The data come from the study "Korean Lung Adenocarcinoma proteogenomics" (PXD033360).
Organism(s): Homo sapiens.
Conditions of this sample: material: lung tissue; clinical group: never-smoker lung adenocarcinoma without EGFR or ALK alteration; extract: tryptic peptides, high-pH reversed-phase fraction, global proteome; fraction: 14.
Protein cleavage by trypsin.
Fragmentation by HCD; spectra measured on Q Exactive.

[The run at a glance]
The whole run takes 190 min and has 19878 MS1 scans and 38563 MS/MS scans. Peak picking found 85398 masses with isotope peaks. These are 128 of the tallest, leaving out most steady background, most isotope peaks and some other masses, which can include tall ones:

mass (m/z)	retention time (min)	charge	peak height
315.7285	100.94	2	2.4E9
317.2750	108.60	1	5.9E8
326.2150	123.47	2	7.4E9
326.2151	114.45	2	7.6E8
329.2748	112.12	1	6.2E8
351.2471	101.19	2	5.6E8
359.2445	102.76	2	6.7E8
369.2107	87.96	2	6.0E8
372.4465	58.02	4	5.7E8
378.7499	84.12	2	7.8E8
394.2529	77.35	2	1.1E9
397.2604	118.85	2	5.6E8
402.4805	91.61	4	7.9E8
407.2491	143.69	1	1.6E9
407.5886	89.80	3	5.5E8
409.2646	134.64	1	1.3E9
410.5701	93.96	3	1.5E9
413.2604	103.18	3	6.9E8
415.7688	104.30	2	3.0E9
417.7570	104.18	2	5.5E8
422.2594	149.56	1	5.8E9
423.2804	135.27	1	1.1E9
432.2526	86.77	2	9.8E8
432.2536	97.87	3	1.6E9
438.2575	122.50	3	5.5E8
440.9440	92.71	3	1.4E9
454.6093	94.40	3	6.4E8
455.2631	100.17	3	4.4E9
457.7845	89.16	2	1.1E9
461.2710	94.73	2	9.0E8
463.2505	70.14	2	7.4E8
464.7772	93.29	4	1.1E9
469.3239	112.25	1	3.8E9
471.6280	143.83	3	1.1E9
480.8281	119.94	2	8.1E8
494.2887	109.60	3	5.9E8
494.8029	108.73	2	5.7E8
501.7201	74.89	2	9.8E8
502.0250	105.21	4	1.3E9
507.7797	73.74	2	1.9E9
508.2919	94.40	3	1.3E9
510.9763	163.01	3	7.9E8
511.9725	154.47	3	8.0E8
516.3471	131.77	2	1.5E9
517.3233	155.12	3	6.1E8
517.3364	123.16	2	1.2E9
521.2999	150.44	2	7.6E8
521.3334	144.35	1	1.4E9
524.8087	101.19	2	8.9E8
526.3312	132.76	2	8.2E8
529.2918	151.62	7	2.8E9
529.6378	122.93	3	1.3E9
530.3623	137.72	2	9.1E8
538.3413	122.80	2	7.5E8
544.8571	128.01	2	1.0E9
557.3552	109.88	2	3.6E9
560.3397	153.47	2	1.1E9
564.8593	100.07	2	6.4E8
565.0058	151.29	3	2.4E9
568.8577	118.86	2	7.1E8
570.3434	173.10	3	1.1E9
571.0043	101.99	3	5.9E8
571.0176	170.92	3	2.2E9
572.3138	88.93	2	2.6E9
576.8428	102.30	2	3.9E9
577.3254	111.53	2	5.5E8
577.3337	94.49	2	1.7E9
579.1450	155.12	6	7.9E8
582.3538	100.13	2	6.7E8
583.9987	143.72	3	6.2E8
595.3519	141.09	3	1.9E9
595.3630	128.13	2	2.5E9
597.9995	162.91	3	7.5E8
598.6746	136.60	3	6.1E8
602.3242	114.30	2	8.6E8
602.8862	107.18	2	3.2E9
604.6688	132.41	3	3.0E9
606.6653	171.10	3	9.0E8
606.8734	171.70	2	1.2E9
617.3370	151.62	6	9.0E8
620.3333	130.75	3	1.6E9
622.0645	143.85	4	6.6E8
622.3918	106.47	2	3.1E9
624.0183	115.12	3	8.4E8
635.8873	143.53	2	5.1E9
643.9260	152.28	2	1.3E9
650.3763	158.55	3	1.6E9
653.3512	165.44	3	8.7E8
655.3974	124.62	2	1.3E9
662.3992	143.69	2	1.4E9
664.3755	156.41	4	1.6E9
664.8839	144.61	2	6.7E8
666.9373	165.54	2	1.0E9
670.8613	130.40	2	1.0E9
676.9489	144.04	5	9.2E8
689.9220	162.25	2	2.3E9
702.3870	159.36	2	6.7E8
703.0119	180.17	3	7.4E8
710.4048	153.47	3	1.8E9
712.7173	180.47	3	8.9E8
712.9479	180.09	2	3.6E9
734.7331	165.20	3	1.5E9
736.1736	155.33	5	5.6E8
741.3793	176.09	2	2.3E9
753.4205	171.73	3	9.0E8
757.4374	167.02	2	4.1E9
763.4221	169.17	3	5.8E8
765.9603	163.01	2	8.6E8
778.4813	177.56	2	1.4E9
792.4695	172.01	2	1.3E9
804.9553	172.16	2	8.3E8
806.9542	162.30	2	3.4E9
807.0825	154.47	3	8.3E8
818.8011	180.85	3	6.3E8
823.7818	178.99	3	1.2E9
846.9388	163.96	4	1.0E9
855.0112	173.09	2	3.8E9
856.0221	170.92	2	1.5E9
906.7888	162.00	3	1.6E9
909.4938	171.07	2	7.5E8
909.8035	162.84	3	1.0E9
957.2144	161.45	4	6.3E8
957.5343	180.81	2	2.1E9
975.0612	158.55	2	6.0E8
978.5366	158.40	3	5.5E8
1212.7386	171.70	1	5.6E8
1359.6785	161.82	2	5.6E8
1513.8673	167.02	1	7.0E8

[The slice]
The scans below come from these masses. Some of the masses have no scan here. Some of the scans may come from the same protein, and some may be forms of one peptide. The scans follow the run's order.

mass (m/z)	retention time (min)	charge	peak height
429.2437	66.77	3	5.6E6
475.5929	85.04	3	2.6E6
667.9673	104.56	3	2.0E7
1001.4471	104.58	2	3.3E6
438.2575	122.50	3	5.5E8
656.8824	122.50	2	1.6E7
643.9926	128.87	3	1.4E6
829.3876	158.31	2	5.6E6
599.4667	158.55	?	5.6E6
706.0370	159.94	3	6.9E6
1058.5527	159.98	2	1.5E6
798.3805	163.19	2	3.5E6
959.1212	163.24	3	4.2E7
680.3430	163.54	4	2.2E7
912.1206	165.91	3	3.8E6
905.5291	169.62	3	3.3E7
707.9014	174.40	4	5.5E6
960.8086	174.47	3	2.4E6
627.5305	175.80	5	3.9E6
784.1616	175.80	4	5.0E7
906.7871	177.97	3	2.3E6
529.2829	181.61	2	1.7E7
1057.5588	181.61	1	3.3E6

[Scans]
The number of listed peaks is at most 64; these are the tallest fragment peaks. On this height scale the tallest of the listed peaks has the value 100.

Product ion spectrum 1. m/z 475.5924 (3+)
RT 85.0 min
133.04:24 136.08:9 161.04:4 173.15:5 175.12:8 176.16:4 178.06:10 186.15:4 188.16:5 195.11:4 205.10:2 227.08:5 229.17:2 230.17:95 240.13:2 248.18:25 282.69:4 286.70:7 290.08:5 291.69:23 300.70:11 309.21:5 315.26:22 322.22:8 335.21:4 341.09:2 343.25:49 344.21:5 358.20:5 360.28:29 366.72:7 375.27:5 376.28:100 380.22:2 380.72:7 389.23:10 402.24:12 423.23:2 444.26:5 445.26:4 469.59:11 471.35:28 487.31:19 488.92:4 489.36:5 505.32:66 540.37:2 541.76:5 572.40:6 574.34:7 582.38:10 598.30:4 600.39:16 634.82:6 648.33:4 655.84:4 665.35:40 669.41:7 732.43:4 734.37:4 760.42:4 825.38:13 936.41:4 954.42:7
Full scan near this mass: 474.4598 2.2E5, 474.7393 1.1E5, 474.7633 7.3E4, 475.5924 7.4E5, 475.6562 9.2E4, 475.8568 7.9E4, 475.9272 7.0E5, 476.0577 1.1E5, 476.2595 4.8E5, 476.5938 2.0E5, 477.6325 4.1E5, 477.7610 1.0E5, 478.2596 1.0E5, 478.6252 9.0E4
Assignment: LK[TMT6plex]EC[Carbamidomethyl]C[Carbamidomethyl]EK[TMT6plex]
How sure: fairly high
Annotation:
133.04:24[immonium C(cam)] 136.08:9[?] 161.04:4[?] 173.15:5[?] 175.12:8[?] 176.16:4[?] 178.06:10[?] 186.15:4[?] 188.16:5[?] 195.11:4[?] 205.10:2[?] 227.08:5[?] 229.17:2[?] 230.17:95[intact tag] 240.13:2[?] 248.18:25[?] 282.69:4[?] 286.70:7[?] 290.08:5[int(EC[Carbamidomethyl])] 291.69:23[b3-H2O++] 300.70:11[b3++] 309.21:5[?] 315.26:22[?] 322.22:8[?] 335.21:4[?] 341.09:2[?] 343.25:49[?] 344.21:5[?] 358.20:5[?] 360.28:29[?] 366.72:7[?] 375.27:5[?] 376.28:100[y1] 380.22:2[?] 380.72:7[b4++] 389.23:10[?] 402.24:12[?] 423.23:2[?] 444.26:5[?] 445.26:4[?] 469.59:11[precursor-H2O+++] 471.35:28[b2] 487.31:19[y2-H2O] 488.92:4[?] 489.36:5[?] 505.32:66[y2] 540.37:2[?] 541.76:5[?] 572.40:6[a3] 574.34:7[?] 582.38:10[b3-H2O] 598.30:4[?] 600.39:16[b3] 634.82:6[?] 648.33:4[y3-NH3] 655.84:4[?] 665.35:40[y3] 669.41:7[?] 732.43:4[a4] 734.37:4[?] 760.42:4[b4] 825.38:13[y4] 936.41:4[y5-H2O] 954.42:7[y5]

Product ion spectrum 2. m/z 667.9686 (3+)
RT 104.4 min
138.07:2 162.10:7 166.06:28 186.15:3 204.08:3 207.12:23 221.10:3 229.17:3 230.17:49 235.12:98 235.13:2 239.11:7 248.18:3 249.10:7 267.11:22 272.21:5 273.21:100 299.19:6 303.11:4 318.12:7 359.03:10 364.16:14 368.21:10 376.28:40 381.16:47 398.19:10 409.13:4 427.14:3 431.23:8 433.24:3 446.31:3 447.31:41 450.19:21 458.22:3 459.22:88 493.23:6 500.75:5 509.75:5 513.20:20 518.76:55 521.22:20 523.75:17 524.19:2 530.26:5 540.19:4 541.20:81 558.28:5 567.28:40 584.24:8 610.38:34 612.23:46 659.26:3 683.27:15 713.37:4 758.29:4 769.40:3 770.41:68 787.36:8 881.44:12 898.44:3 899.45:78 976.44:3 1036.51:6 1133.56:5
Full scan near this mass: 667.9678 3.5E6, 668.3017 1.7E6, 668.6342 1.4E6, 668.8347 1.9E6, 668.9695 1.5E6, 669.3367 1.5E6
Assignment: [TMT6plex]-C[Trioxidation]C[Carbamidomethyl]AAADPHEC[Carbamidomethyl]YAK[TMT6plex]
How sure: fairly high
Annotation:
138.07:2[?] 162.10:7[?] 166.06:28[?] 186.15:3[?] 204.08:3[?] 207.12:23[int(PH-CO)] 221.10:3[?] 229.17:3[?] 230.17:49[intact tag] 235.12:98[int(PH)] 235.13:2[?] 239.11:7[int(HE-CO)] 248.18:3[?] 249.10:7[int(HE-H2O)] 267.11:22[int(HE)] 272.21:5[?] 273.21:100[?] 299.19:6[?] 303.11:4[int(C[Carbamidomethyl]AA)] 318.12:7[?] 359.03:10[?] 364.16:14[int(PHE)] 368.21:10[?] 376.28:40[y1] 381.16:47[b1] 398.19:10[?] 409.13:4[int(HEC[Carbamidomethyl]-H2O)] 427.14:3[int(HEC[Carbamidomethyl])] 431.23:8[?] 433.24:3[?] 446.31:3[?] 447.31:41[y2] 450.19:21[?] 458.22:3[?] 459.22:88[?] 493.23:6[?] 500.75:5[?] 509.75:5[y6-H2O++] 513.20:20[a2] 518.76:55[y6++] 521.22:20[?] 523.75:17[?] 524.19:2[int(PHEC[Carbamidomethyl])] 530.26:5[?] 540.19:4[?] 541.20:81[b2] 558.28:5[y7-H2O++] 567.28:40[y7++] 584.24:8[a3] 610.38:34[y3] 612.23:46[b3] 659.26:3[?] 683.27:15[b4] 713.37:4[?] 758.29:4[int(PHEC[Carbamidomethyl]YA)] 769.40:3[?] 770.41:68[y4] 787.36:8[?] 881.44:12[y5-H2O] 898.44:3[?] 899.45:78[y5] 976.44:3[?] 1036.51:6[y6] 1133.56:5[y7]

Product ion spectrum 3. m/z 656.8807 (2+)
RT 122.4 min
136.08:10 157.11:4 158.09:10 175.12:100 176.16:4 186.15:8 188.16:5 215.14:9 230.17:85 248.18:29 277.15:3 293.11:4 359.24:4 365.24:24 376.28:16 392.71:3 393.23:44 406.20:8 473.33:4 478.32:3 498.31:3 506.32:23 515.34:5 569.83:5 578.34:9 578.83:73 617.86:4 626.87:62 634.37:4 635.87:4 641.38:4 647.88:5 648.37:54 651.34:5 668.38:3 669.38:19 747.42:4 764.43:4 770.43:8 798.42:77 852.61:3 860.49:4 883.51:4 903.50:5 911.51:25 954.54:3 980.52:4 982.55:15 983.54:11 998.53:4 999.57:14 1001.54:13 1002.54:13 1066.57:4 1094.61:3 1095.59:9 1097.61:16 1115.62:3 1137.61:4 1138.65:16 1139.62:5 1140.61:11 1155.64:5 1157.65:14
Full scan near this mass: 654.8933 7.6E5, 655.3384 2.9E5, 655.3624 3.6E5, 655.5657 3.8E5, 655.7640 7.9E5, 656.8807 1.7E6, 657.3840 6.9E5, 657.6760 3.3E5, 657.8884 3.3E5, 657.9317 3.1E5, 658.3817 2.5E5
Assignment: [TMT6plex]-YLYEIARR
How sure: high
Annotation:
136.08:10[immonium Y] 157.11:4[y1-H2O] 158.09:10[y1-NH3] 175.12:100[y1] 176.16:4[?] 186.15:8[?] 188.16:5[?] 215.14:9[?] 230.17:85[intact tag] 248.18:29[?] 277.15:3[int(LY)] 293.11:4[int(YE)] 359.24:4[?] 365.24:24[a1] 376.28:16[?] 392.71:3[?] 393.23:44[b1] 406.20:8[int(LYE)] 473.33:4[?] 478.32:3[a2] 498.31:3[y4-NH3] 506.32:23[b2] 515.34:5[y4] 569.83:5[b7++] 578.34:9[?] 578.83:73[?] 617.86:4[?] 626.87:62[?] 634.37:4[?] 635.87:4[?] 641.38:4[a3] 647.88:5[precursor-H2O++] 648.37:54[precursor-NH3++] 651.34:5[?] 668.38:3[?] 669.38:19[b3] 747.42:4[?] 764.43:4[?] 770.43:8[a4] 798.42:77[b4] 852.61:3[?] 860.49:4[?] 883.51:4[a5] 903.50:5[y7-NH3] 911.51:25[b5] 954.54:3[?] 980.52:4[?] 982.55:15[b6] 983.54:11[?] 998.53:4[?] 999.57:14[?] 1001.54:13[?] 1002.54:13[?] 1066.57:4[?] 1094.61:3[?] 1095.59:9[?] 1097.61:16[?] 1115.62:3[?] 1137.61:4[?] 1138.65:16[b7] 1139.62:5[?] 1140.61:11[?] 1155.64:5[?] 1157.65:14[?]

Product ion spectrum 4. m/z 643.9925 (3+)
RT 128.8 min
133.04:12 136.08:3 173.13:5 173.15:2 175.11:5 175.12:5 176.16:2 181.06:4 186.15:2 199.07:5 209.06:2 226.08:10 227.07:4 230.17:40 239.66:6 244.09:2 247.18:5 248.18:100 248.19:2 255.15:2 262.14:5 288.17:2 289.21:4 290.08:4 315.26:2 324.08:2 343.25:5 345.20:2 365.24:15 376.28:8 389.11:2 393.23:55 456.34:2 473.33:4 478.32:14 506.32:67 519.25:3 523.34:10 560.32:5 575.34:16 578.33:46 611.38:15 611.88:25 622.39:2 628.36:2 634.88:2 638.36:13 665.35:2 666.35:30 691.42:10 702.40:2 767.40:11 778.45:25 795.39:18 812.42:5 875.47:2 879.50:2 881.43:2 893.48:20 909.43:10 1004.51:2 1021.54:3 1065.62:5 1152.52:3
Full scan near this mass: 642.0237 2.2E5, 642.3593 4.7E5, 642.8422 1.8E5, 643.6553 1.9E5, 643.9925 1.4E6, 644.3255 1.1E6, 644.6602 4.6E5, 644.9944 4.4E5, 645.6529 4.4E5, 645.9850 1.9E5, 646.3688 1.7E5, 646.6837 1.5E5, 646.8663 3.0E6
Assignment: [TMT6plex]-YIC[Carbamidomethyl]ENQDSIS[Formyl]SK[TMT6plex]
How sure: low
Could also be: [TMT6plex]-YIC[Carbamidomethyl]ENQDSISS[Formyl]K[TMT6plex] - low
Positional isomers that this scan does not fully resolve.
Annotation (first sequence):
133.04:12[immonium C(cam)] 136.08:3[immonium Y] 173.13:5[?] 173.15:2[?] 175.11:5[?] 175.12:5[?] 176.16:2[?] 181.06:4[?] 186.15:2[?] 199.07:5[?] 209.06:2[?] 226.08:10[int(EN-H2O)] 227.07:4[?] 230.17:40[intact tag] 239.66:6[?] 244.09:2[int(EN)] 247.18:5[?] 248.18:100[?] 248.19:2[?] 255.15:2[?] 262.14:5[?] 288.17:2[?] 289.21:4[?] 290.08:4[int(C[Carbamidomethyl]E)] 315.26:2[?] 324.08:2[?] 343.25:5[?] 345.20:2[?] 365.24:15[a1] 376.28:8[y1] 389.11:2[?] 393.23:55[b1] 456.34:2[?] 473.33:4[?] 478.32:14[a2] 506.32:67[b2] 519.25:3[?] 523.34:10[?] 560.32:5[y3-H2O] 575.34:16[?] 578.33:46[y3] 611.38:15[?] 611.88:25[?] 622.39:2[?] 628.36:2[?] 634.88:2[?] 638.36:13[a3] 665.35:2[?] 666.35:30[b3] 691.42:10[y4] 702.40:2[?] 767.40:11[a4] 778.45:25[y5] 795.39:18[b4] 812.42:5[?] 875.47:2[y6-H2O] 879.50:2[?] 881.43:2[a5] 893.48:20[y6] 909.43:10[b5] 1004.51:2[y7-NH3] 1021.54:3[y7] 1065.62:5[?] 1152.52:3[b7]

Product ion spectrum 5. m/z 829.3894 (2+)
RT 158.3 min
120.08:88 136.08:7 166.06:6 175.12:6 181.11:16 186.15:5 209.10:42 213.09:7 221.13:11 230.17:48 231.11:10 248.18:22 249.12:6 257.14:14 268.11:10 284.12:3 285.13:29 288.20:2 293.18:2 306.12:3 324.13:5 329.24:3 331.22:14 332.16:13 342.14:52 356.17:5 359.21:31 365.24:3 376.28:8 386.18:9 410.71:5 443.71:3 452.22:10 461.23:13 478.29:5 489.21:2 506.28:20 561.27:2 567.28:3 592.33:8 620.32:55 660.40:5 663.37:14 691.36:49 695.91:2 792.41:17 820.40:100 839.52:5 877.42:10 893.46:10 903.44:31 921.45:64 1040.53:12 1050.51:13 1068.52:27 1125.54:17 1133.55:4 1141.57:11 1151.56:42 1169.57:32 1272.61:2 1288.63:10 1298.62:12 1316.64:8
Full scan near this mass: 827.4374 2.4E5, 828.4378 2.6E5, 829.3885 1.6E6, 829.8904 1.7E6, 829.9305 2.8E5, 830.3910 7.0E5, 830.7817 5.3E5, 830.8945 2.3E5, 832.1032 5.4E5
Assignment: [TMT6plex]-EFNAETFTFHAD
How sure: high
Annotation:
120.08:88[immonium F] 136.08:7[?] 166.06:6[?] 175.12:6[?] 181.11:16[int(HA-CO)] 186.15:5[?] 209.10:42[int(HA)] 213.09:7[?] 221.13:11[int(TF-CO)] 230.17:48[intact tag] 231.11:10[int(TF-H2O)] 248.18:22[?] 249.12:6[int(TF)] 257.14:14[int(FH-CO)] 268.11:10[?] 284.12:3[?] 285.13:29[int(FH)] 288.20:2[?] 293.18:2[?] 306.12:3[?] 324.13:5[y3-H2O] 329.24:3[?] 331.22:14[a1] 332.16:13[?] 342.14:52[y3] 356.17:5[int(FHA)] 359.21:31[b1] 365.24:3[?] 376.28:8[?] 386.18:9[int(TFH)] 410.71:5[?] 443.71:3[?] 452.22:10[?] 461.23:13[?] 478.29:5[a2] 489.21:2[y4] 506.28:20[b2] 561.27:2[?] 567.28:3[?] 592.33:8[a3] 620.32:55[b3] 660.40:5[?] 663.37:14[a4] 691.36:49[b4] 695.91:2[?] 792.41:17[a5] 820.40:100[b5] 839.52:5[?] 877.42:10[?] 893.46:10[a6] 903.44:31[b6-H2O] 921.45:64[b6] 1040.53:12[a7] 1050.51:13[b7-H2O] 1068.52:27[b7] 1125.54:17[?] 1133.55:4[?] 1141.57:11[a8] 1151.56:42[b8-H2O] 1169.57:32[b8] 1272.61:2[?] 1288.63:10[?] 1298.62:12[b9-H2O] 1316.64:8[b9]

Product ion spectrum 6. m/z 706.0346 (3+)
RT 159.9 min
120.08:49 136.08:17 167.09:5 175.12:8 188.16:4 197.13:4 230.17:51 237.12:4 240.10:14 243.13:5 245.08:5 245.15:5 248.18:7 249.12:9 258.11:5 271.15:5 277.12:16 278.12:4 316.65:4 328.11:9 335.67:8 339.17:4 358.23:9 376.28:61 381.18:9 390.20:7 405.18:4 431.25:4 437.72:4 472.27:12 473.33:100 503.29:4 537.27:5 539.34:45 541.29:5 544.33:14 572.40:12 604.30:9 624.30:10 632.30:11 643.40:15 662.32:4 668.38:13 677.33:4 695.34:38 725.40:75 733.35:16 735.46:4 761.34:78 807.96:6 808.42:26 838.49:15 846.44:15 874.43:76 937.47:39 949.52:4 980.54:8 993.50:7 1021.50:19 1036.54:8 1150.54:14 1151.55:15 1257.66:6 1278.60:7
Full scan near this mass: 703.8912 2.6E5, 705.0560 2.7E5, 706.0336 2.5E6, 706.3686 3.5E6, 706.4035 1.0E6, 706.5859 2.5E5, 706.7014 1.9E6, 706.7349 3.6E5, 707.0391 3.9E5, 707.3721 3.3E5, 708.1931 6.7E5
Assignment: [TMT6plex]-QNC[Carbamidomethyl]ELFEQLGEYK[TMT6plex]
How sure: fairly high
Annotation:
120.08:49[immonium F] 136.08:17[immonium Y] 167.09:5[?] 175.12:8[?] 188.16:4[?] 197.13:4[?] 230.17:51[intact tag] 237.12:4[?] 240.10:14[int(EQ-H2O)] 243.13:5[int(EL)] 245.08:5[?] 245.15:5[?] 248.18:7[?] 249.12:9[int(FE-CO)] 258.11:5[int(EQ)] 271.15:5[?] 277.12:16[int(FE)] 278.12:4[?] 316.65:4[?] 328.11:9[?] 335.67:8[?] 339.17:4[?] 358.23:9[b1] 376.28:61[y1] 381.18:9[?] 390.20:7[int(ELF)] 405.18:4[int(FEQ)] 431.25:4[?] 437.72:4[?] 472.27:12[b2] 473.33:100[?] 503.29:4[?] 537.27:5[?] 539.34:45[y2] 541.29:5[?] 544.33:14[?] 572.40:12[?] 604.30:9[a3] 624.30:10[?] 632.30:11[b3] 643.40:15[?] 662.32:4[?] 668.38:13[y3] 677.33:4[?] 695.34:38[?] 725.40:75[y4] 733.35:16[a4] 735.46:4[?] 761.34:78[b4] 807.96:6[?] 808.42:26[?] 838.49:15[y5] 846.44:15[a5] 874.43:76[b5] 937.47:39[?] 949.52:4[y6-NH3] 980.54:8[?] 993.50:7[a6] 1021.50:19[b6] 1036.54:8[?] 1150.54:14[b7] 1151.55:15[b7 isotope] 1257.66:6[?] 1278.60:7[b8]
Probably co-isolated: [TMT6plex]-SGGIVISPFRLEELTNR [z=3] - 175.12 -> y1 | 431.25 -> b3 | 503.29 -> y4 | 544.33 -> b4 | 643.40 -> b5

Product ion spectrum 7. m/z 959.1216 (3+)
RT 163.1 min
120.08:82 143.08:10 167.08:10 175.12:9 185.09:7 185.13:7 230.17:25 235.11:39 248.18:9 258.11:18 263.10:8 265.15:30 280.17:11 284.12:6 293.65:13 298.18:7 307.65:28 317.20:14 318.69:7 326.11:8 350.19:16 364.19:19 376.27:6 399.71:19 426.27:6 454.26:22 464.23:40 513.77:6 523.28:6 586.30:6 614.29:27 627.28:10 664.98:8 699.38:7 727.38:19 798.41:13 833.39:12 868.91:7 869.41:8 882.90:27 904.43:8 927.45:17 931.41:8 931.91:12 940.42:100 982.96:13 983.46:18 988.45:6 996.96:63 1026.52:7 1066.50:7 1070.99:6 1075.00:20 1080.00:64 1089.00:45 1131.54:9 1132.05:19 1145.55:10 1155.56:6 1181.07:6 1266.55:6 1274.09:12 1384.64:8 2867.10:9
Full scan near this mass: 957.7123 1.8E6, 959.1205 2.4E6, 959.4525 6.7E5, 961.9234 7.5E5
Assignment: [TMT6plex]-SHC[Carbamidomethyl]IAEVENDEM[Oxidation]PADLPSLAADFV
How sure: medium
Could also be: [TMT6plex]-SHC[Carbamidomethyl]IAEVENDEMP[Oxidation]ADLPSLAADFV - very low; [TMT6plex]-SHC[Carbamidomethyl]IAEVENDEMPADLP[Oxidation]SLAADFV - very low
Positional isomers that this scan does not fully resolve.
Annotation (first sequence):
120.08:82[immonium F] 143.08:10[?] 167.08:10[?] 175.12:9[?] 185.09:7[?] 185.13:7[?] 230.17:25[intact tag] 235.11:39[?] 248.18:9[?] 258.11:18[int(AAD)] 263.10:8[?] 265.15:30[y2] 280.17:11[int(LPS-H2O)] 284.12:6[int(PAD)] 293.65:13[?] 298.18:7[int(LPS)] 307.65:28[b3++] 317.20:14[b1] 318.69:7[?] 326.11:8[?] 350.19:16[?] 364.19:19[b4++] 376.27:6[?] 399.71:19[b5++] 426.27:6[a2] 454.26:22[b2] 464.23:40[b6++] 513.77:6[b7++] 523.28:6[?] 586.30:6[a3] 614.29:27[b3] 627.28:10[?] 664.98:8[?] 699.38:7[a4] 727.38:19[b4] 798.41:13[b5] 833.39:12[?] 868.91:7[?] 869.41:8[?] 882.90:27[?] 904.43:8[?] 927.45:17[b6] 931.41:8[?] 931.91:12[?] 940.42:100[?] 982.96:13[?] 983.46:18[?] 988.45:6[?] 996.96:63[?] 1026.52:7[b7] 1066.50:7[?] 1070.99:6[?] 1075.00:20[?] 1080.00:64[?] 1089.00:45[?] 1131.54:9[?] 1132.05:19[?] 1145.55:10[?] 1155.56:6[b8] 1181.07:6[?] 1266.55:6[?] 1274.09:12[?] 1384.64:8[b10] 2867.10:9[?]

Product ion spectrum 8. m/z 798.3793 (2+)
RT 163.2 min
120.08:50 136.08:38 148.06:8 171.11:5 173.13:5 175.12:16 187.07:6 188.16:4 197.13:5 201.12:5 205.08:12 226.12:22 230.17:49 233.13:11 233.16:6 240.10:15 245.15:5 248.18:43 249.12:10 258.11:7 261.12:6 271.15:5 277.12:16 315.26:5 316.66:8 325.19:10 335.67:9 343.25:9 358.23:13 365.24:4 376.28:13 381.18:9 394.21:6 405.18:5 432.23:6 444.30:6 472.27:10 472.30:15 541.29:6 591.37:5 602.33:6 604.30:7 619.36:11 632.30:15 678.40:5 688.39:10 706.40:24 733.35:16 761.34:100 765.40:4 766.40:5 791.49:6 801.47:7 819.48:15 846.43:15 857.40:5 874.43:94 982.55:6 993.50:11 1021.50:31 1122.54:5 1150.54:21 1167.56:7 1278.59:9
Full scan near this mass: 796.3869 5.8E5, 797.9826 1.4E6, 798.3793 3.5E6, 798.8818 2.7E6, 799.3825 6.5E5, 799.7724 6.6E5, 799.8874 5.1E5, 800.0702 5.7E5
Relative to scan 6, this peptide measures about 520.34 Da lighter. Shared peaks include scan 6's b1, b2, b3, b4, b5, b6, b7 and b8.
Assignment: [TMT6plex]-QNC[Carbamidomethyl]ELFEQLGE
How sure: high
Annotation:
120.08:50[immonium F] 136.08:38[?] 148.06:8[y1] 171.11:5[int(LG)] 173.13:5[?] 175.12:16[?] 187.07:6[y2-H2O] 188.16:4[?] 197.13:5[?] 201.12:5[?] 205.08:12[y2] 226.12:22[?] 230.17:49[intact tag] 233.13:11[?] 233.16:6[?] 240.10:15[int(EQ-H2O)] 245.15:5[?] 248.18:43[?] 249.12:10[int(FE-CO)] 258.11:7[int(EQ)] 261.12:6[?] 271.15:5[?] 277.12:16[int(FE)] 315.26:5[?] 316.66:8[?] 325.19:10[?] 335.67:9[?] 343.25:9[?] 358.23:13[b1] 365.24:4[?] 376.28:13[?] 381.18:9[?] 394.21:6[?] 405.18:5[int(FEQ)] 432.23:6[?] 444.30:6[?] 472.27:10[b2] 472.30:15[?] 541.29:6[?] 591.37:5[?] 602.33:6[?] 604.30:7[a3] 619.36:11[?] 632.30:15[b3] 678.40:5[?] 688.39:10[?] 706.40:24[?] 733.35:16[a4] 761.34:100[b4] 765.40:4[?] 766.40:5[?] 791.49:6[?] 801.47:7[?] 819.48:15[?] 846.43:15[a5] 857.40:5[b5-NH3] 874.43:94[b5] 982.55:6[?] 993.50:11[a6] 1021.50:31[b6] 1122.54:5[a7] 1150.54:21[b7] 1167.56:7[?] 1278.59:9[b8]

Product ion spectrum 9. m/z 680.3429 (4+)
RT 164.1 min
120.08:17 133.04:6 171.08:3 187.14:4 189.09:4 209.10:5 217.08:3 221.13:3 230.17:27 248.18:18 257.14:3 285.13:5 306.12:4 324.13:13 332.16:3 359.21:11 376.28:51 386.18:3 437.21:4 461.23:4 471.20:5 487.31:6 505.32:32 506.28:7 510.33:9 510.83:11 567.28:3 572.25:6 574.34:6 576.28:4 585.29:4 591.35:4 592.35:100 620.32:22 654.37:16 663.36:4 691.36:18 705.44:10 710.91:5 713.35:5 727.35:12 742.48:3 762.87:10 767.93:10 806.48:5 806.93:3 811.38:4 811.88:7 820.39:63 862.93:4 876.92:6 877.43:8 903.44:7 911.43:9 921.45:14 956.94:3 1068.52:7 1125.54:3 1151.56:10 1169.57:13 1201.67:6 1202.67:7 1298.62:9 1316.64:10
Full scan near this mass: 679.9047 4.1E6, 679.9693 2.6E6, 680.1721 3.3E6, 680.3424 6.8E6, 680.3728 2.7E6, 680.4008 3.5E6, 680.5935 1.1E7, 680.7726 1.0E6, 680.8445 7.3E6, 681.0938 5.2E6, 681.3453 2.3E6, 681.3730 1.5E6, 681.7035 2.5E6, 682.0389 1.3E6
Compared with scan 5, this peptide measures about 1060.58 Da heavier. The peaks in common include scan 5's b1, b2, b3, b4, b6, b7, b8 and b9.
Assignment: [TMT6plex]-EFNAETFTFHADIC[Carbamidomethyl]TLSEK[TMT6plex]
How sure: high
Annotation:
120.08:17[immonium F] 133.04:6[immonium C(cam)] 171.08:3[?] 187.14:4[?] 189.09:4[int(SE-CO)] 209.10:5[int(HA)] 217.08:3[int(SE)] 221.13:3[?] 230.17:27[intact tag] 248.18:18[?] 257.14:3[int(FH-CO)] 285.13:5[int(FH)] 306.12:4[?] 324.13:13[int(HAD)] 332.16:3[?] 359.21:11[b1] 376.28:51[y1] 386.18:3[int(TFH)] 437.21:4[int(HADI)] 461.23:4[?] 471.20:5[int(FHAD)] 487.31:6[y2-H2O] 505.32:32[y2] 506.28:7[b2] 510.33:9[?] 510.83:11[?] 567.28:3[?] 572.25:6[?] 574.34:6[y3-H2O] 576.28:4[?] 585.29:4[?] 591.35:4[?] 592.35:100[y3] 620.32:22[b3] 654.37:16[?] 663.36:4[a4] 691.36:18[b4] 705.44:10[y4] 710.91:5[?] 713.35:5[?] 727.35:12[b10++] 742.48:3[?] 762.87:10[b11++] 767.93:10[?] 806.48:5[y5] 806.93:3[?] 811.38:4[b12-H2O++] 811.88:7[b12-NH3++] 820.39:63[b12++] 862.93:4[?] 876.92:6[b13++] 877.43:8[b13++ isotope] 903.44:7[b6-H2O] 911.43:9[?] 921.45:14[b6] 956.94:3[b14++] 1068.52:7[b7] 1125.54:3[?] 1151.56:10[b8-H2O] 1169.57:13[b8] 1201.67:6[?] 1202.67:7[?] 1298.62:9[b9-H2O] 1316.64:10[b9]

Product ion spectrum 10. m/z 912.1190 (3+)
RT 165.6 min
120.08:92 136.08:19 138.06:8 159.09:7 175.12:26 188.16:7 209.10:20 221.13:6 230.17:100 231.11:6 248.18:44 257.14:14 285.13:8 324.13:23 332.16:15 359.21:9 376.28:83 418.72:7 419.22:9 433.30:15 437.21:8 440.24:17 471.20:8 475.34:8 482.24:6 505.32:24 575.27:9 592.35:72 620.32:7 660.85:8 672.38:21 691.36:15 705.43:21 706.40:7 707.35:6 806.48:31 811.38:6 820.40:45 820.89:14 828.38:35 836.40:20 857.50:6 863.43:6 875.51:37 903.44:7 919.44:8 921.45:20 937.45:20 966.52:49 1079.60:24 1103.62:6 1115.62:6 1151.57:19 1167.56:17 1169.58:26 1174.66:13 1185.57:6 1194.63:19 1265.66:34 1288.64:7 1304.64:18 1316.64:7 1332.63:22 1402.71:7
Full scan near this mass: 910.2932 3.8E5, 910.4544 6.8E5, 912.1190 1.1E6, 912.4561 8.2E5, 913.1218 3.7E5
Assignment: no confident match

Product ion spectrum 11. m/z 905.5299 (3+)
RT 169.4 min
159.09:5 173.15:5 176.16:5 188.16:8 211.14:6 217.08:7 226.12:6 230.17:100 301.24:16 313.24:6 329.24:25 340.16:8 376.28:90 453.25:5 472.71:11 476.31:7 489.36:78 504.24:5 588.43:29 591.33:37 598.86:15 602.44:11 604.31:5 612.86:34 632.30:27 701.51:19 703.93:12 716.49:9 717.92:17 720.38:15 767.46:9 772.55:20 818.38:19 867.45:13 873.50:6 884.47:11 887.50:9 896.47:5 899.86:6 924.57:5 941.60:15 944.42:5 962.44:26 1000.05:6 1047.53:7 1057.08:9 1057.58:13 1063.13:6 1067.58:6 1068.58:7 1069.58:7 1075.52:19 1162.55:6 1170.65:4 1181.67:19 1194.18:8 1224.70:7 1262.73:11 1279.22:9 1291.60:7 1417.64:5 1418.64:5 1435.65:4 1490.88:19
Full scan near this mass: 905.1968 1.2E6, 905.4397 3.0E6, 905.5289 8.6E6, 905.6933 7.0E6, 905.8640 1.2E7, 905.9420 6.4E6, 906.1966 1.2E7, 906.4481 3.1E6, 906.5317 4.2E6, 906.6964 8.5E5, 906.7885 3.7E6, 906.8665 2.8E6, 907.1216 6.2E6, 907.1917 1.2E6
Assignment: [TMT6plex]-VFDEFK[TMT6plex]PLVE[Dehydrated]EPQNLIK[TMT6plex]
How sure: low
Could also be: [TMT6plex]-VFDEFK[TMT6plex]PLVEE[Dehydrated]PQNLIK[TMT6plex] - low
Positional isomers that this scan does not fully resolve.
Annotation (first sequence):
159.09:5[?] 173.15:5[?] 176.16:5[?] 188.16:8[?] 211.14:6[int(PL)] 217.08:7[?] 226.12:6[int(PQ)] 230.17:100[intact tag] 301.24:16[a1] 313.24:6[?] 329.24:25[b1] 340.16:8[int(PQN)] 376.28:90[y1] 453.25:5[int(PQNL)] 472.71:11[?] 476.31:7[b2] 489.36:78[y2] 504.24:5[?] 588.43:29[?] 591.33:37[b3] 598.86:15[?] 602.44:11[y3] 604.31:5[?] 612.86:34[b6++] 632.30:27[?] 701.51:19[?] 703.93:12[?] 716.49:9[y4] 717.92:17[b8++] 720.38:15[b4] 767.46:9[b9++] 772.55:20[?] 818.38:19[?] 867.45:13[b5] 873.50:6[?] 884.47:11[?] 887.50:9[b11++] 896.47:5[?] 899.86:6[precursor-NH3+++] 924.57:5[y12++] 941.60:15[y6] 944.42:5[?] 962.44:26[?] 1000.05:6[b13++] 1047.53:7[?] 1057.08:9[b14++] 1057.58:13[b14++ isotope] 1063.13:6[?] 1067.58:6[?] 1068.58:7[?] 1069.58:7[?] 1075.52:19[?] 1162.55:6[?] 1170.65:4[?] 1181.67:19[y8] 1194.18:8[?] 1224.70:7[b6] 1262.73:11[y9-H2O] 1279.22:9[?] 1291.60:7[?] 1417.64:5[?] 1418.64:5[?] 1435.65:4[?] 1490.88:19[y11]

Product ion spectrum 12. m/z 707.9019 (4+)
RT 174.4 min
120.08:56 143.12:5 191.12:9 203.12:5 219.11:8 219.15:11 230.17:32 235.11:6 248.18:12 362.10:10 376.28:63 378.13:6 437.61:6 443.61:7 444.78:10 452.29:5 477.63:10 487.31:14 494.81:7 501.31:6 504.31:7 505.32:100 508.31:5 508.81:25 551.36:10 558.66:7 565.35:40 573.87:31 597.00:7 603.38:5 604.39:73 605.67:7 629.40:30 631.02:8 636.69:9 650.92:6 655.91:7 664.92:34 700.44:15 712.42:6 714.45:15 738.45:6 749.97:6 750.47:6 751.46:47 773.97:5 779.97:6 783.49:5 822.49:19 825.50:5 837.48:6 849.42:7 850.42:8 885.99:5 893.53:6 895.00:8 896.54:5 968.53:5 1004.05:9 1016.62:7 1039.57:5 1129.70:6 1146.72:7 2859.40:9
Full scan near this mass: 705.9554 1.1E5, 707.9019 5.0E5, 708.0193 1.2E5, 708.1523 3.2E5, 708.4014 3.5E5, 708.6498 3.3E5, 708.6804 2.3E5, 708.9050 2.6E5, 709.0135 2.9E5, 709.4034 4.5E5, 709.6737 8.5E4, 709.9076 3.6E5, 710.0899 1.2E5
Assignment: ATK[TMT6plex]EQLK[TMT6plex]AVMDDFAAFVEK[TMT6plex]
How sure: high
Annotation:
120.08:56[immonium F] 143.12:5[?] 191.12:9[int(FA-CO)] 203.12:5[?] 219.11:8[int(FA)] 219.15:11[?] 230.17:32[intact tag] 235.11:6[?] 248.18:12[?] 362.10:10[int(MDD)] 376.28:63[y1] 378.13:6[int(DDF)] 437.61:6[?] 443.61:7[b8+++] 444.78:10[?] 452.29:5[?] 477.63:10[?] 487.31:14[y2-H2O] 494.81:7[?] 501.31:6[?] 504.31:7[?] 505.32:100[y2] 508.31:5[?] 508.81:25[?] 551.36:10[?] 558.66:7[b11+++] 565.35:40[?] 573.87:31[?] 597.00:7[b12+++] 603.38:5[?] 604.39:73[y3] 605.67:7[?] 629.40:30[b7++] 631.02:8[?] 636.69:9[?] 650.92:6[?] 655.91:7[b8-H2O++] 664.92:34[b8++] 700.44:15[?] 712.42:6[?] 714.45:15[b9++] 738.45:6[?] 749.97:6[?] 750.47:6[?] 751.46:47[y4] 773.97:5[?] 779.97:6[b10++] 783.49:5[?] 822.49:19[y5] 825.50:5[?] 837.48:6[b11++] 849.42:7[?] 850.42:8[?] 885.99:5[b12-H2O++] 893.53:6[y6] 895.00:8[b12++] 896.54:5[?] 968.53:5[b13++] 1004.05:9[b14++] 1016.62:7[?] 1039.57:5[b15++] 1129.70:6[?] 1146.72:7[?] 2859.40:9[?]

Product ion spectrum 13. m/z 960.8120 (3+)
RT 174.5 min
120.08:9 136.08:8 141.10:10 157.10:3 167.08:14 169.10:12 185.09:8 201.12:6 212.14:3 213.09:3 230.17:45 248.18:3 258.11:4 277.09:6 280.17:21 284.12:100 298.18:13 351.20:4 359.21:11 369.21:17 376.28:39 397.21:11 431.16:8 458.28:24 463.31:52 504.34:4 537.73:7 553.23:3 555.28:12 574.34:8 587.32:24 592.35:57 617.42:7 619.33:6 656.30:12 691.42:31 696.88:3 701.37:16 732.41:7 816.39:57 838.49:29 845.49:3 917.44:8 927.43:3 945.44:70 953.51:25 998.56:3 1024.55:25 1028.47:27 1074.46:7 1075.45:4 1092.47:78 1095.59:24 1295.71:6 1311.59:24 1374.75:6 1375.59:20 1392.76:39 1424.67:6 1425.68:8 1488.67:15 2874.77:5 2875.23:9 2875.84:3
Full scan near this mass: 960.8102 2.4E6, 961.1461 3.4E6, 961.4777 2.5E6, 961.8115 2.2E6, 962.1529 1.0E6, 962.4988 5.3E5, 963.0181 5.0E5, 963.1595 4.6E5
Assignment: [TMT6plex]-EVENDEM[Oxidation]PADLPSLAADFVESK[TMT6plex]
How sure: high
Annotation:
120.08:9[immonium F] 136.08:8[?] 141.10:10[int(PA-CO)] 157.10:3[int(PS-CO)] 167.08:14[int(PS-H2O)] 169.10:12[int(PA)] 185.09:8[int(PS)] 201.12:6[int(SL)] 212.14:3[?] 213.09:3[?] 230.17:45[intact tag] 248.18:3[?] 258.11:4[int(AAD)] 277.09:6[int(EM[Oxidation])] 280.17:21[int(LPS-H2O)] 284.12:100[int(PAD)] 298.18:13[int(LPS)] 351.20:4[?] 359.21:11[b1] 369.21:17[int(PSLA)] 376.28:39[y1] 397.21:11[int(PADL)] 431.16:8[int(M[Oxidation]PAD)] 458.28:24[b2] 463.31:52[y2] 504.34:4[?] 537.73:7[?] 553.23:3[?] 555.28:12[int(PSLAAD)] 574.34:8[y3-H2O] 587.32:24[b3] 592.35:57[y3] 617.42:7[?] 619.33:6[?] 656.30:12[?] 691.42:31[y4] 696.88:3[y11++] 701.37:16[b4] 732.41:7[?] 816.39:57[b5] 838.49:29[y5] 845.49:3[?] 917.44:8[a6] 927.43:3[b6-H2O] 945.44:70[b6] 953.51:25[y6] 998.56:3[?] 1024.55:25[y7] 1028.47:27[b7-CH4SO] 1074.46:7[b7-H2O] 1075.45:4[b7-NH3] 1092.47:78[b7] 1095.59:24[y8] 1295.71:6[y10] 1311.59:24[b10-CH4SO] 1374.75:6[y11-H2O] 1375.59:20[b10] 1392.76:39[y11] 1424.67:6[b11-CH4SO] 1425.68:8[b11-CH4SO isotope] 1488.67:15[b11] 2874.77:5[?] 2875.23:9[?] 2875.84:3[?]

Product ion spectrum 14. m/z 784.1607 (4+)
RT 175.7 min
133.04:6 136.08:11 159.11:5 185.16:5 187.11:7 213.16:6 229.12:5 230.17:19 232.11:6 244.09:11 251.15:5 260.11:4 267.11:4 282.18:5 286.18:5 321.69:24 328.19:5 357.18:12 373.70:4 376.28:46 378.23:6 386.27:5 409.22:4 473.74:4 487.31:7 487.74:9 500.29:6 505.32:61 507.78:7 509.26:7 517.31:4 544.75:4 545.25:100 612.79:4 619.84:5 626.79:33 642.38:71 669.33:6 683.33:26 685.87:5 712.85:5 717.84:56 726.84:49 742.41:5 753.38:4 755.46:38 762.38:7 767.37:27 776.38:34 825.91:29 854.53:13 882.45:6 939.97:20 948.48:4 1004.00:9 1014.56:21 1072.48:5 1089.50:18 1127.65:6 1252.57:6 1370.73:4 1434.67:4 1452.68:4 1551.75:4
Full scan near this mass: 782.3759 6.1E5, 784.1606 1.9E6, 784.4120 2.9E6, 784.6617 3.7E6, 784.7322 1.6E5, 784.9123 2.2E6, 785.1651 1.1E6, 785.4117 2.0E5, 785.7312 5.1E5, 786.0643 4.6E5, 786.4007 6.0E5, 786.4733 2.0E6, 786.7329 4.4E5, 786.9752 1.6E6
Assignment: [TMT6plex]-RMPC[Carbamidomethyl]AEDYLSVVLN[Deamidated]QLC[Carbamidomethyl]VLHEK[TMT6plex]
How sure: fairly high
Annotation:
133.04:6[immonium C(cam)] 136.08:11[immonium Y] 159.11:5[int(SV-CO)] 185.16:5[int(VL-CO)] 187.11:7[int(SV)] 213.16:6[int(VL)] 229.12:5[int(LN[Deamidated])] 230.17:19[intact tag] 232.11:6[int(C[Carbamidomethyl]V-CO)] 244.09:11[int(N[Deamidated]Q)] 251.15:5[int(LH)] 260.11:4[int(C[Carbamidomethyl]V)] 267.11:4[int(HE)] 282.18:5[?] 286.18:5[int(SVV)] 321.69:24[y3++] 328.19:5[int(VLN[Deamidated])] 357.18:12[int(LN[Deamidated]Q)] 373.70:4[?] 376.28:46[y1] 378.23:6[y4++] 386.27:5[b1] 409.22:4[?] 473.74:4[?] 487.31:7[y2-H2O] 487.74:9[b6++] 500.29:6[b2-NH3] 505.32:61[y2] 507.78:7[y6++] 509.26:7[?] 517.31:4[b2] 544.75:4[?] 545.25:100[b7++] 612.79:4[?] 619.84:5[y8-NH3++] 626.79:33[b8++] 642.38:71[y3] 669.33:6[?] 683.33:26[b9++] 685.87:5[y9++] 712.85:5[?] 717.84:56[b10-H2O++] 726.84:49[b10++] 742.41:5[y10++] 753.38:4[?] 755.46:38[y4] 762.38:7[?] 767.37:27[b11-H2O++] 776.38:34[b11++] 825.91:29[b12++] 854.53:13[y5] 882.45:6[b13++] 939.97:20[b14++] 948.48:4[?] 1004.00:9[b15++] 1014.56:21[y6] 1072.48:5[b7-NH3] 1089.50:18[b7] 1127.65:6[y7] 1252.57:6[b8] 1370.73:4[y9] 1434.67:4[b10-H2O] 1452.68:4[b10] 1551.75:4[b11]

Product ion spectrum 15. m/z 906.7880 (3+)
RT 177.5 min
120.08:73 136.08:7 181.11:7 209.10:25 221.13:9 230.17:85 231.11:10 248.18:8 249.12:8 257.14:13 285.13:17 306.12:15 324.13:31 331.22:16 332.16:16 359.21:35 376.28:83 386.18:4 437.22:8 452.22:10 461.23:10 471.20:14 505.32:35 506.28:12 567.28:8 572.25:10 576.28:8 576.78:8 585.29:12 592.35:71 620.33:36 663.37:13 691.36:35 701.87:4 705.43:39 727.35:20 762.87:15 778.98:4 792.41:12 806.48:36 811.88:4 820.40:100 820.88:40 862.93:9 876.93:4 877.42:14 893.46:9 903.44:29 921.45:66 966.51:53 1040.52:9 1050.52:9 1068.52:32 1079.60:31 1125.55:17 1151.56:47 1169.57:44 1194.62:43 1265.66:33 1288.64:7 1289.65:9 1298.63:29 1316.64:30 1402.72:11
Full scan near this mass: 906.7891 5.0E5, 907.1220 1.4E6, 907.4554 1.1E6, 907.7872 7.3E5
Same neutral mass as scan 9, in a different charge state, but 13 min later. The peaks in common include that scan's b10++, b11++, b13++, y1, y2, y3, y4 and y5.
Assignment: [TMT6plex]-EFNAETFTFHADIC[Carbamidomethyl]TLSEK[TMT6plex]
How sure: high
Annotation:
120.08:73[immonium F] 136.08:7[?] 181.11:7[int(HA-CO)] 209.10:25[int(HA)] 221.13:9[int(TF-CO)] 230.17:85[intact tag] 231.11:10[int(TF-H2O)] 248.18:8[?] 249.12:8[int(TF)] 257.14:13[int(FH-CO)] 285.13:17[int(FH)] 306.12:15[?] 324.13:31[int(HAD)] 331.22:16[a1] 332.16:16[?] 359.21:35[b1] 376.28:83[y1] 386.18:4[int(TFH)] 437.22:8[int(HADI)] 452.22:10[?] 461.23:10[?] 471.20:14[int(FHAD)] 505.32:35[y2] 506.28:12[b2] 567.28:8[?] 572.25:10[?] 576.28:8[?] 576.78:8[?] 585.29:12[?] 592.35:71[y3] 620.33:36[b3] 663.37:13[a4] 691.36:35[b4] 701.87:4[y10++] 705.43:39[y4] 727.35:20[b10++] 762.87:15[b11++] 778.98:4[?] 792.41:12[a5] 806.48:36[y5] 811.88:4[?] 820.40:100[b5] 820.88:40[?] 862.93:9[?] 876.93:4[b13++] 877.42:14[?] 893.46:9[a6] 903.44:29[b6-H2O] 921.45:66[b6] 966.51:53[y6] 1040.52:9[a7] 1050.52:9[b7-H2O] 1068.52:32[b7] 1079.60:31[y7] 1125.55:17[?] 1151.56:47[b8-H2O] 1169.57:44[b8] 1194.62:43[y8] 1265.66:33[y9] 1288.64:7[a9] 1289.65:9[a9 isotope] 1298.63:29[b9-H2O] 1316.64:30[b9] 1402.72:11[y10]

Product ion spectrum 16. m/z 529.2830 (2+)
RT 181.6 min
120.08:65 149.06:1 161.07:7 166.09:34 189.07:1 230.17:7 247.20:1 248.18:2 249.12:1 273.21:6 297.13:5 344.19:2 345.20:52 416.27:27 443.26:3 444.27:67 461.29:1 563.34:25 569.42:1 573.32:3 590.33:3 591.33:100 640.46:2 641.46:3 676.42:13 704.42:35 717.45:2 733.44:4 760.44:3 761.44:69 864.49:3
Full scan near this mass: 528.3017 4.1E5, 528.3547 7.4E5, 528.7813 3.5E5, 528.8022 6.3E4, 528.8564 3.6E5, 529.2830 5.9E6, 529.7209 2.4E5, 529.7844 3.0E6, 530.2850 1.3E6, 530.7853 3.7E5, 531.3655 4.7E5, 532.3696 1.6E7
Assignment: [TMT6plex]-DVFLGMF
How sure: high
Annotation:
120.08:65[immonium F] 149.06:1[?] 161.07:7[int(GM-CO)] 166.09:34[y1] 189.07:1[int(GM)] 230.17:7[intact tag] 247.20:1[?] 248.18:2[?] 249.12:1[?] 273.21:6[?] 297.13:5[y2] 344.19:2[?] 345.20:52[b1] 416.27:27[a2] 443.26:3[?] 444.27:67[b2] 461.29:1[?] 563.34:25[a3] 569.42:1[?] 573.32:3[b3-H2O] 590.33:3[?] 591.33:100[b3] 640.46:2[?] 641.46:3[?] 676.42:13[a4] 704.42:35[b4] 717.45:2[?] 733.44:4[a5] 760.44:3[?] 761.44:69[b5] 864.49:3[?]

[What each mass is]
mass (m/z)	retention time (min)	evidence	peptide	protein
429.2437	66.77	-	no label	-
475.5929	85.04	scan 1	LK[TMT6plex]EC[Carbamidomethyl]C[Carbamidomethyl]EK[TMT6plex]	ALB (or a close relative)
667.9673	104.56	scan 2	[TMT6plex]-C[Trioxidation]C[Carbamidomethyl]AAADPHEC[Carbamidomethyl]YAK[TMT6plex]	ALB
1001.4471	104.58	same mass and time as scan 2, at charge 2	[TMT6plex]-C[Trioxidation]C[Carbamidomethyl]AAADPHEC[Carbamidomethyl]YAK[TMT6plex]	ALB
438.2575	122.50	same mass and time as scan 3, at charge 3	[TMT6plex]-YLYEIARR	ALB
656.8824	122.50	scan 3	[TMT6plex]-YLYEIARR	ALB
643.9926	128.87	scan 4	[TMT6plex]-YIC[Carbamidomethyl]ENQDSIS[Formyl]SK[TMT6plex] (site uncertain)	ALB
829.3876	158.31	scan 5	[TMT6plex]-EFNAETFTFHAD	ALB
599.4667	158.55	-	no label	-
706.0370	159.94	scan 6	[TMT6plex]-QNC[Carbamidomethyl]ELFEQLGEYK[TMT6plex]	ALB
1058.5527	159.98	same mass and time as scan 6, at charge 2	[TMT6plex]-QNC[Carbamidomethyl]ELFEQLGEYK[TMT6plex]	ALB
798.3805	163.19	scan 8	[TMT6plex]-QNC[Carbamidomethyl]ELFEQLGE	ALB
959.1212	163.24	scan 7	[TMT6plex]-SHC[Carbamidomethyl]IAEVENDEM[Oxidation]PADLPSLAADFV (site uncertain)	ALB
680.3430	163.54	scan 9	[TMT6plex]-EFNAETFTFHADIC[Carbamidomethyl]TLSEK[TMT6plex]	ALB
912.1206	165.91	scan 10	no label	-
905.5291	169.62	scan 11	[TMT6plex]-VFDEFK[TMT6plex]PLVE[Dehydrated]EPQNLIK[TMT6plex] (site uncertain)	ALB
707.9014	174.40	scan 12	ATK[TMT6plex]EQLK[TMT6plex]AVMDDFAAFVEK[TMT6plex]	ALB
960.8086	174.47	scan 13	[TMT6plex]-EVENDEM[Oxidation]PADLPSLAADFVESK[TMT6plex]	ALB
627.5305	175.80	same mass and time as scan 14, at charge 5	[TMT6plex]-RMPC[Carbamidomethyl]AEDYLSVVLN[Deamidated]QLC[Carbamidomethyl]VLHEK[TMT6plex]	ALB
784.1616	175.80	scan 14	[TMT6plex]-RMPC[Carbamidomethyl]AEDYLSVVLN[Deamidated]QLC[Carbamidomethyl]VLHEK[TMT6plex]	ALB
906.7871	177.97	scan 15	[TMT6plex]-EFNAETFTFHADIC[Carbamidomethyl]TLSEK[TMT6plex]	ALB
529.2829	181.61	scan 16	[TMT6plex]-DVFLGMF	ALB
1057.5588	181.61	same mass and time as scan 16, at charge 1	[TMT6plex]-DVFLGMF	ALB

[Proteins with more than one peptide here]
- Scans 1, 2, 3, 4, 5, 6, 7, 8, 9, 11, 12, 13, 14, 15 and 16: 14 peptides of Albumin (ALB, P02768). These scans cover residues 162-169, 287-305, 311-337, 348-354, 384-426, 469-490, 525-543 and 563-581 of its 609 residues. 1 of the peptides could also come from a close relative.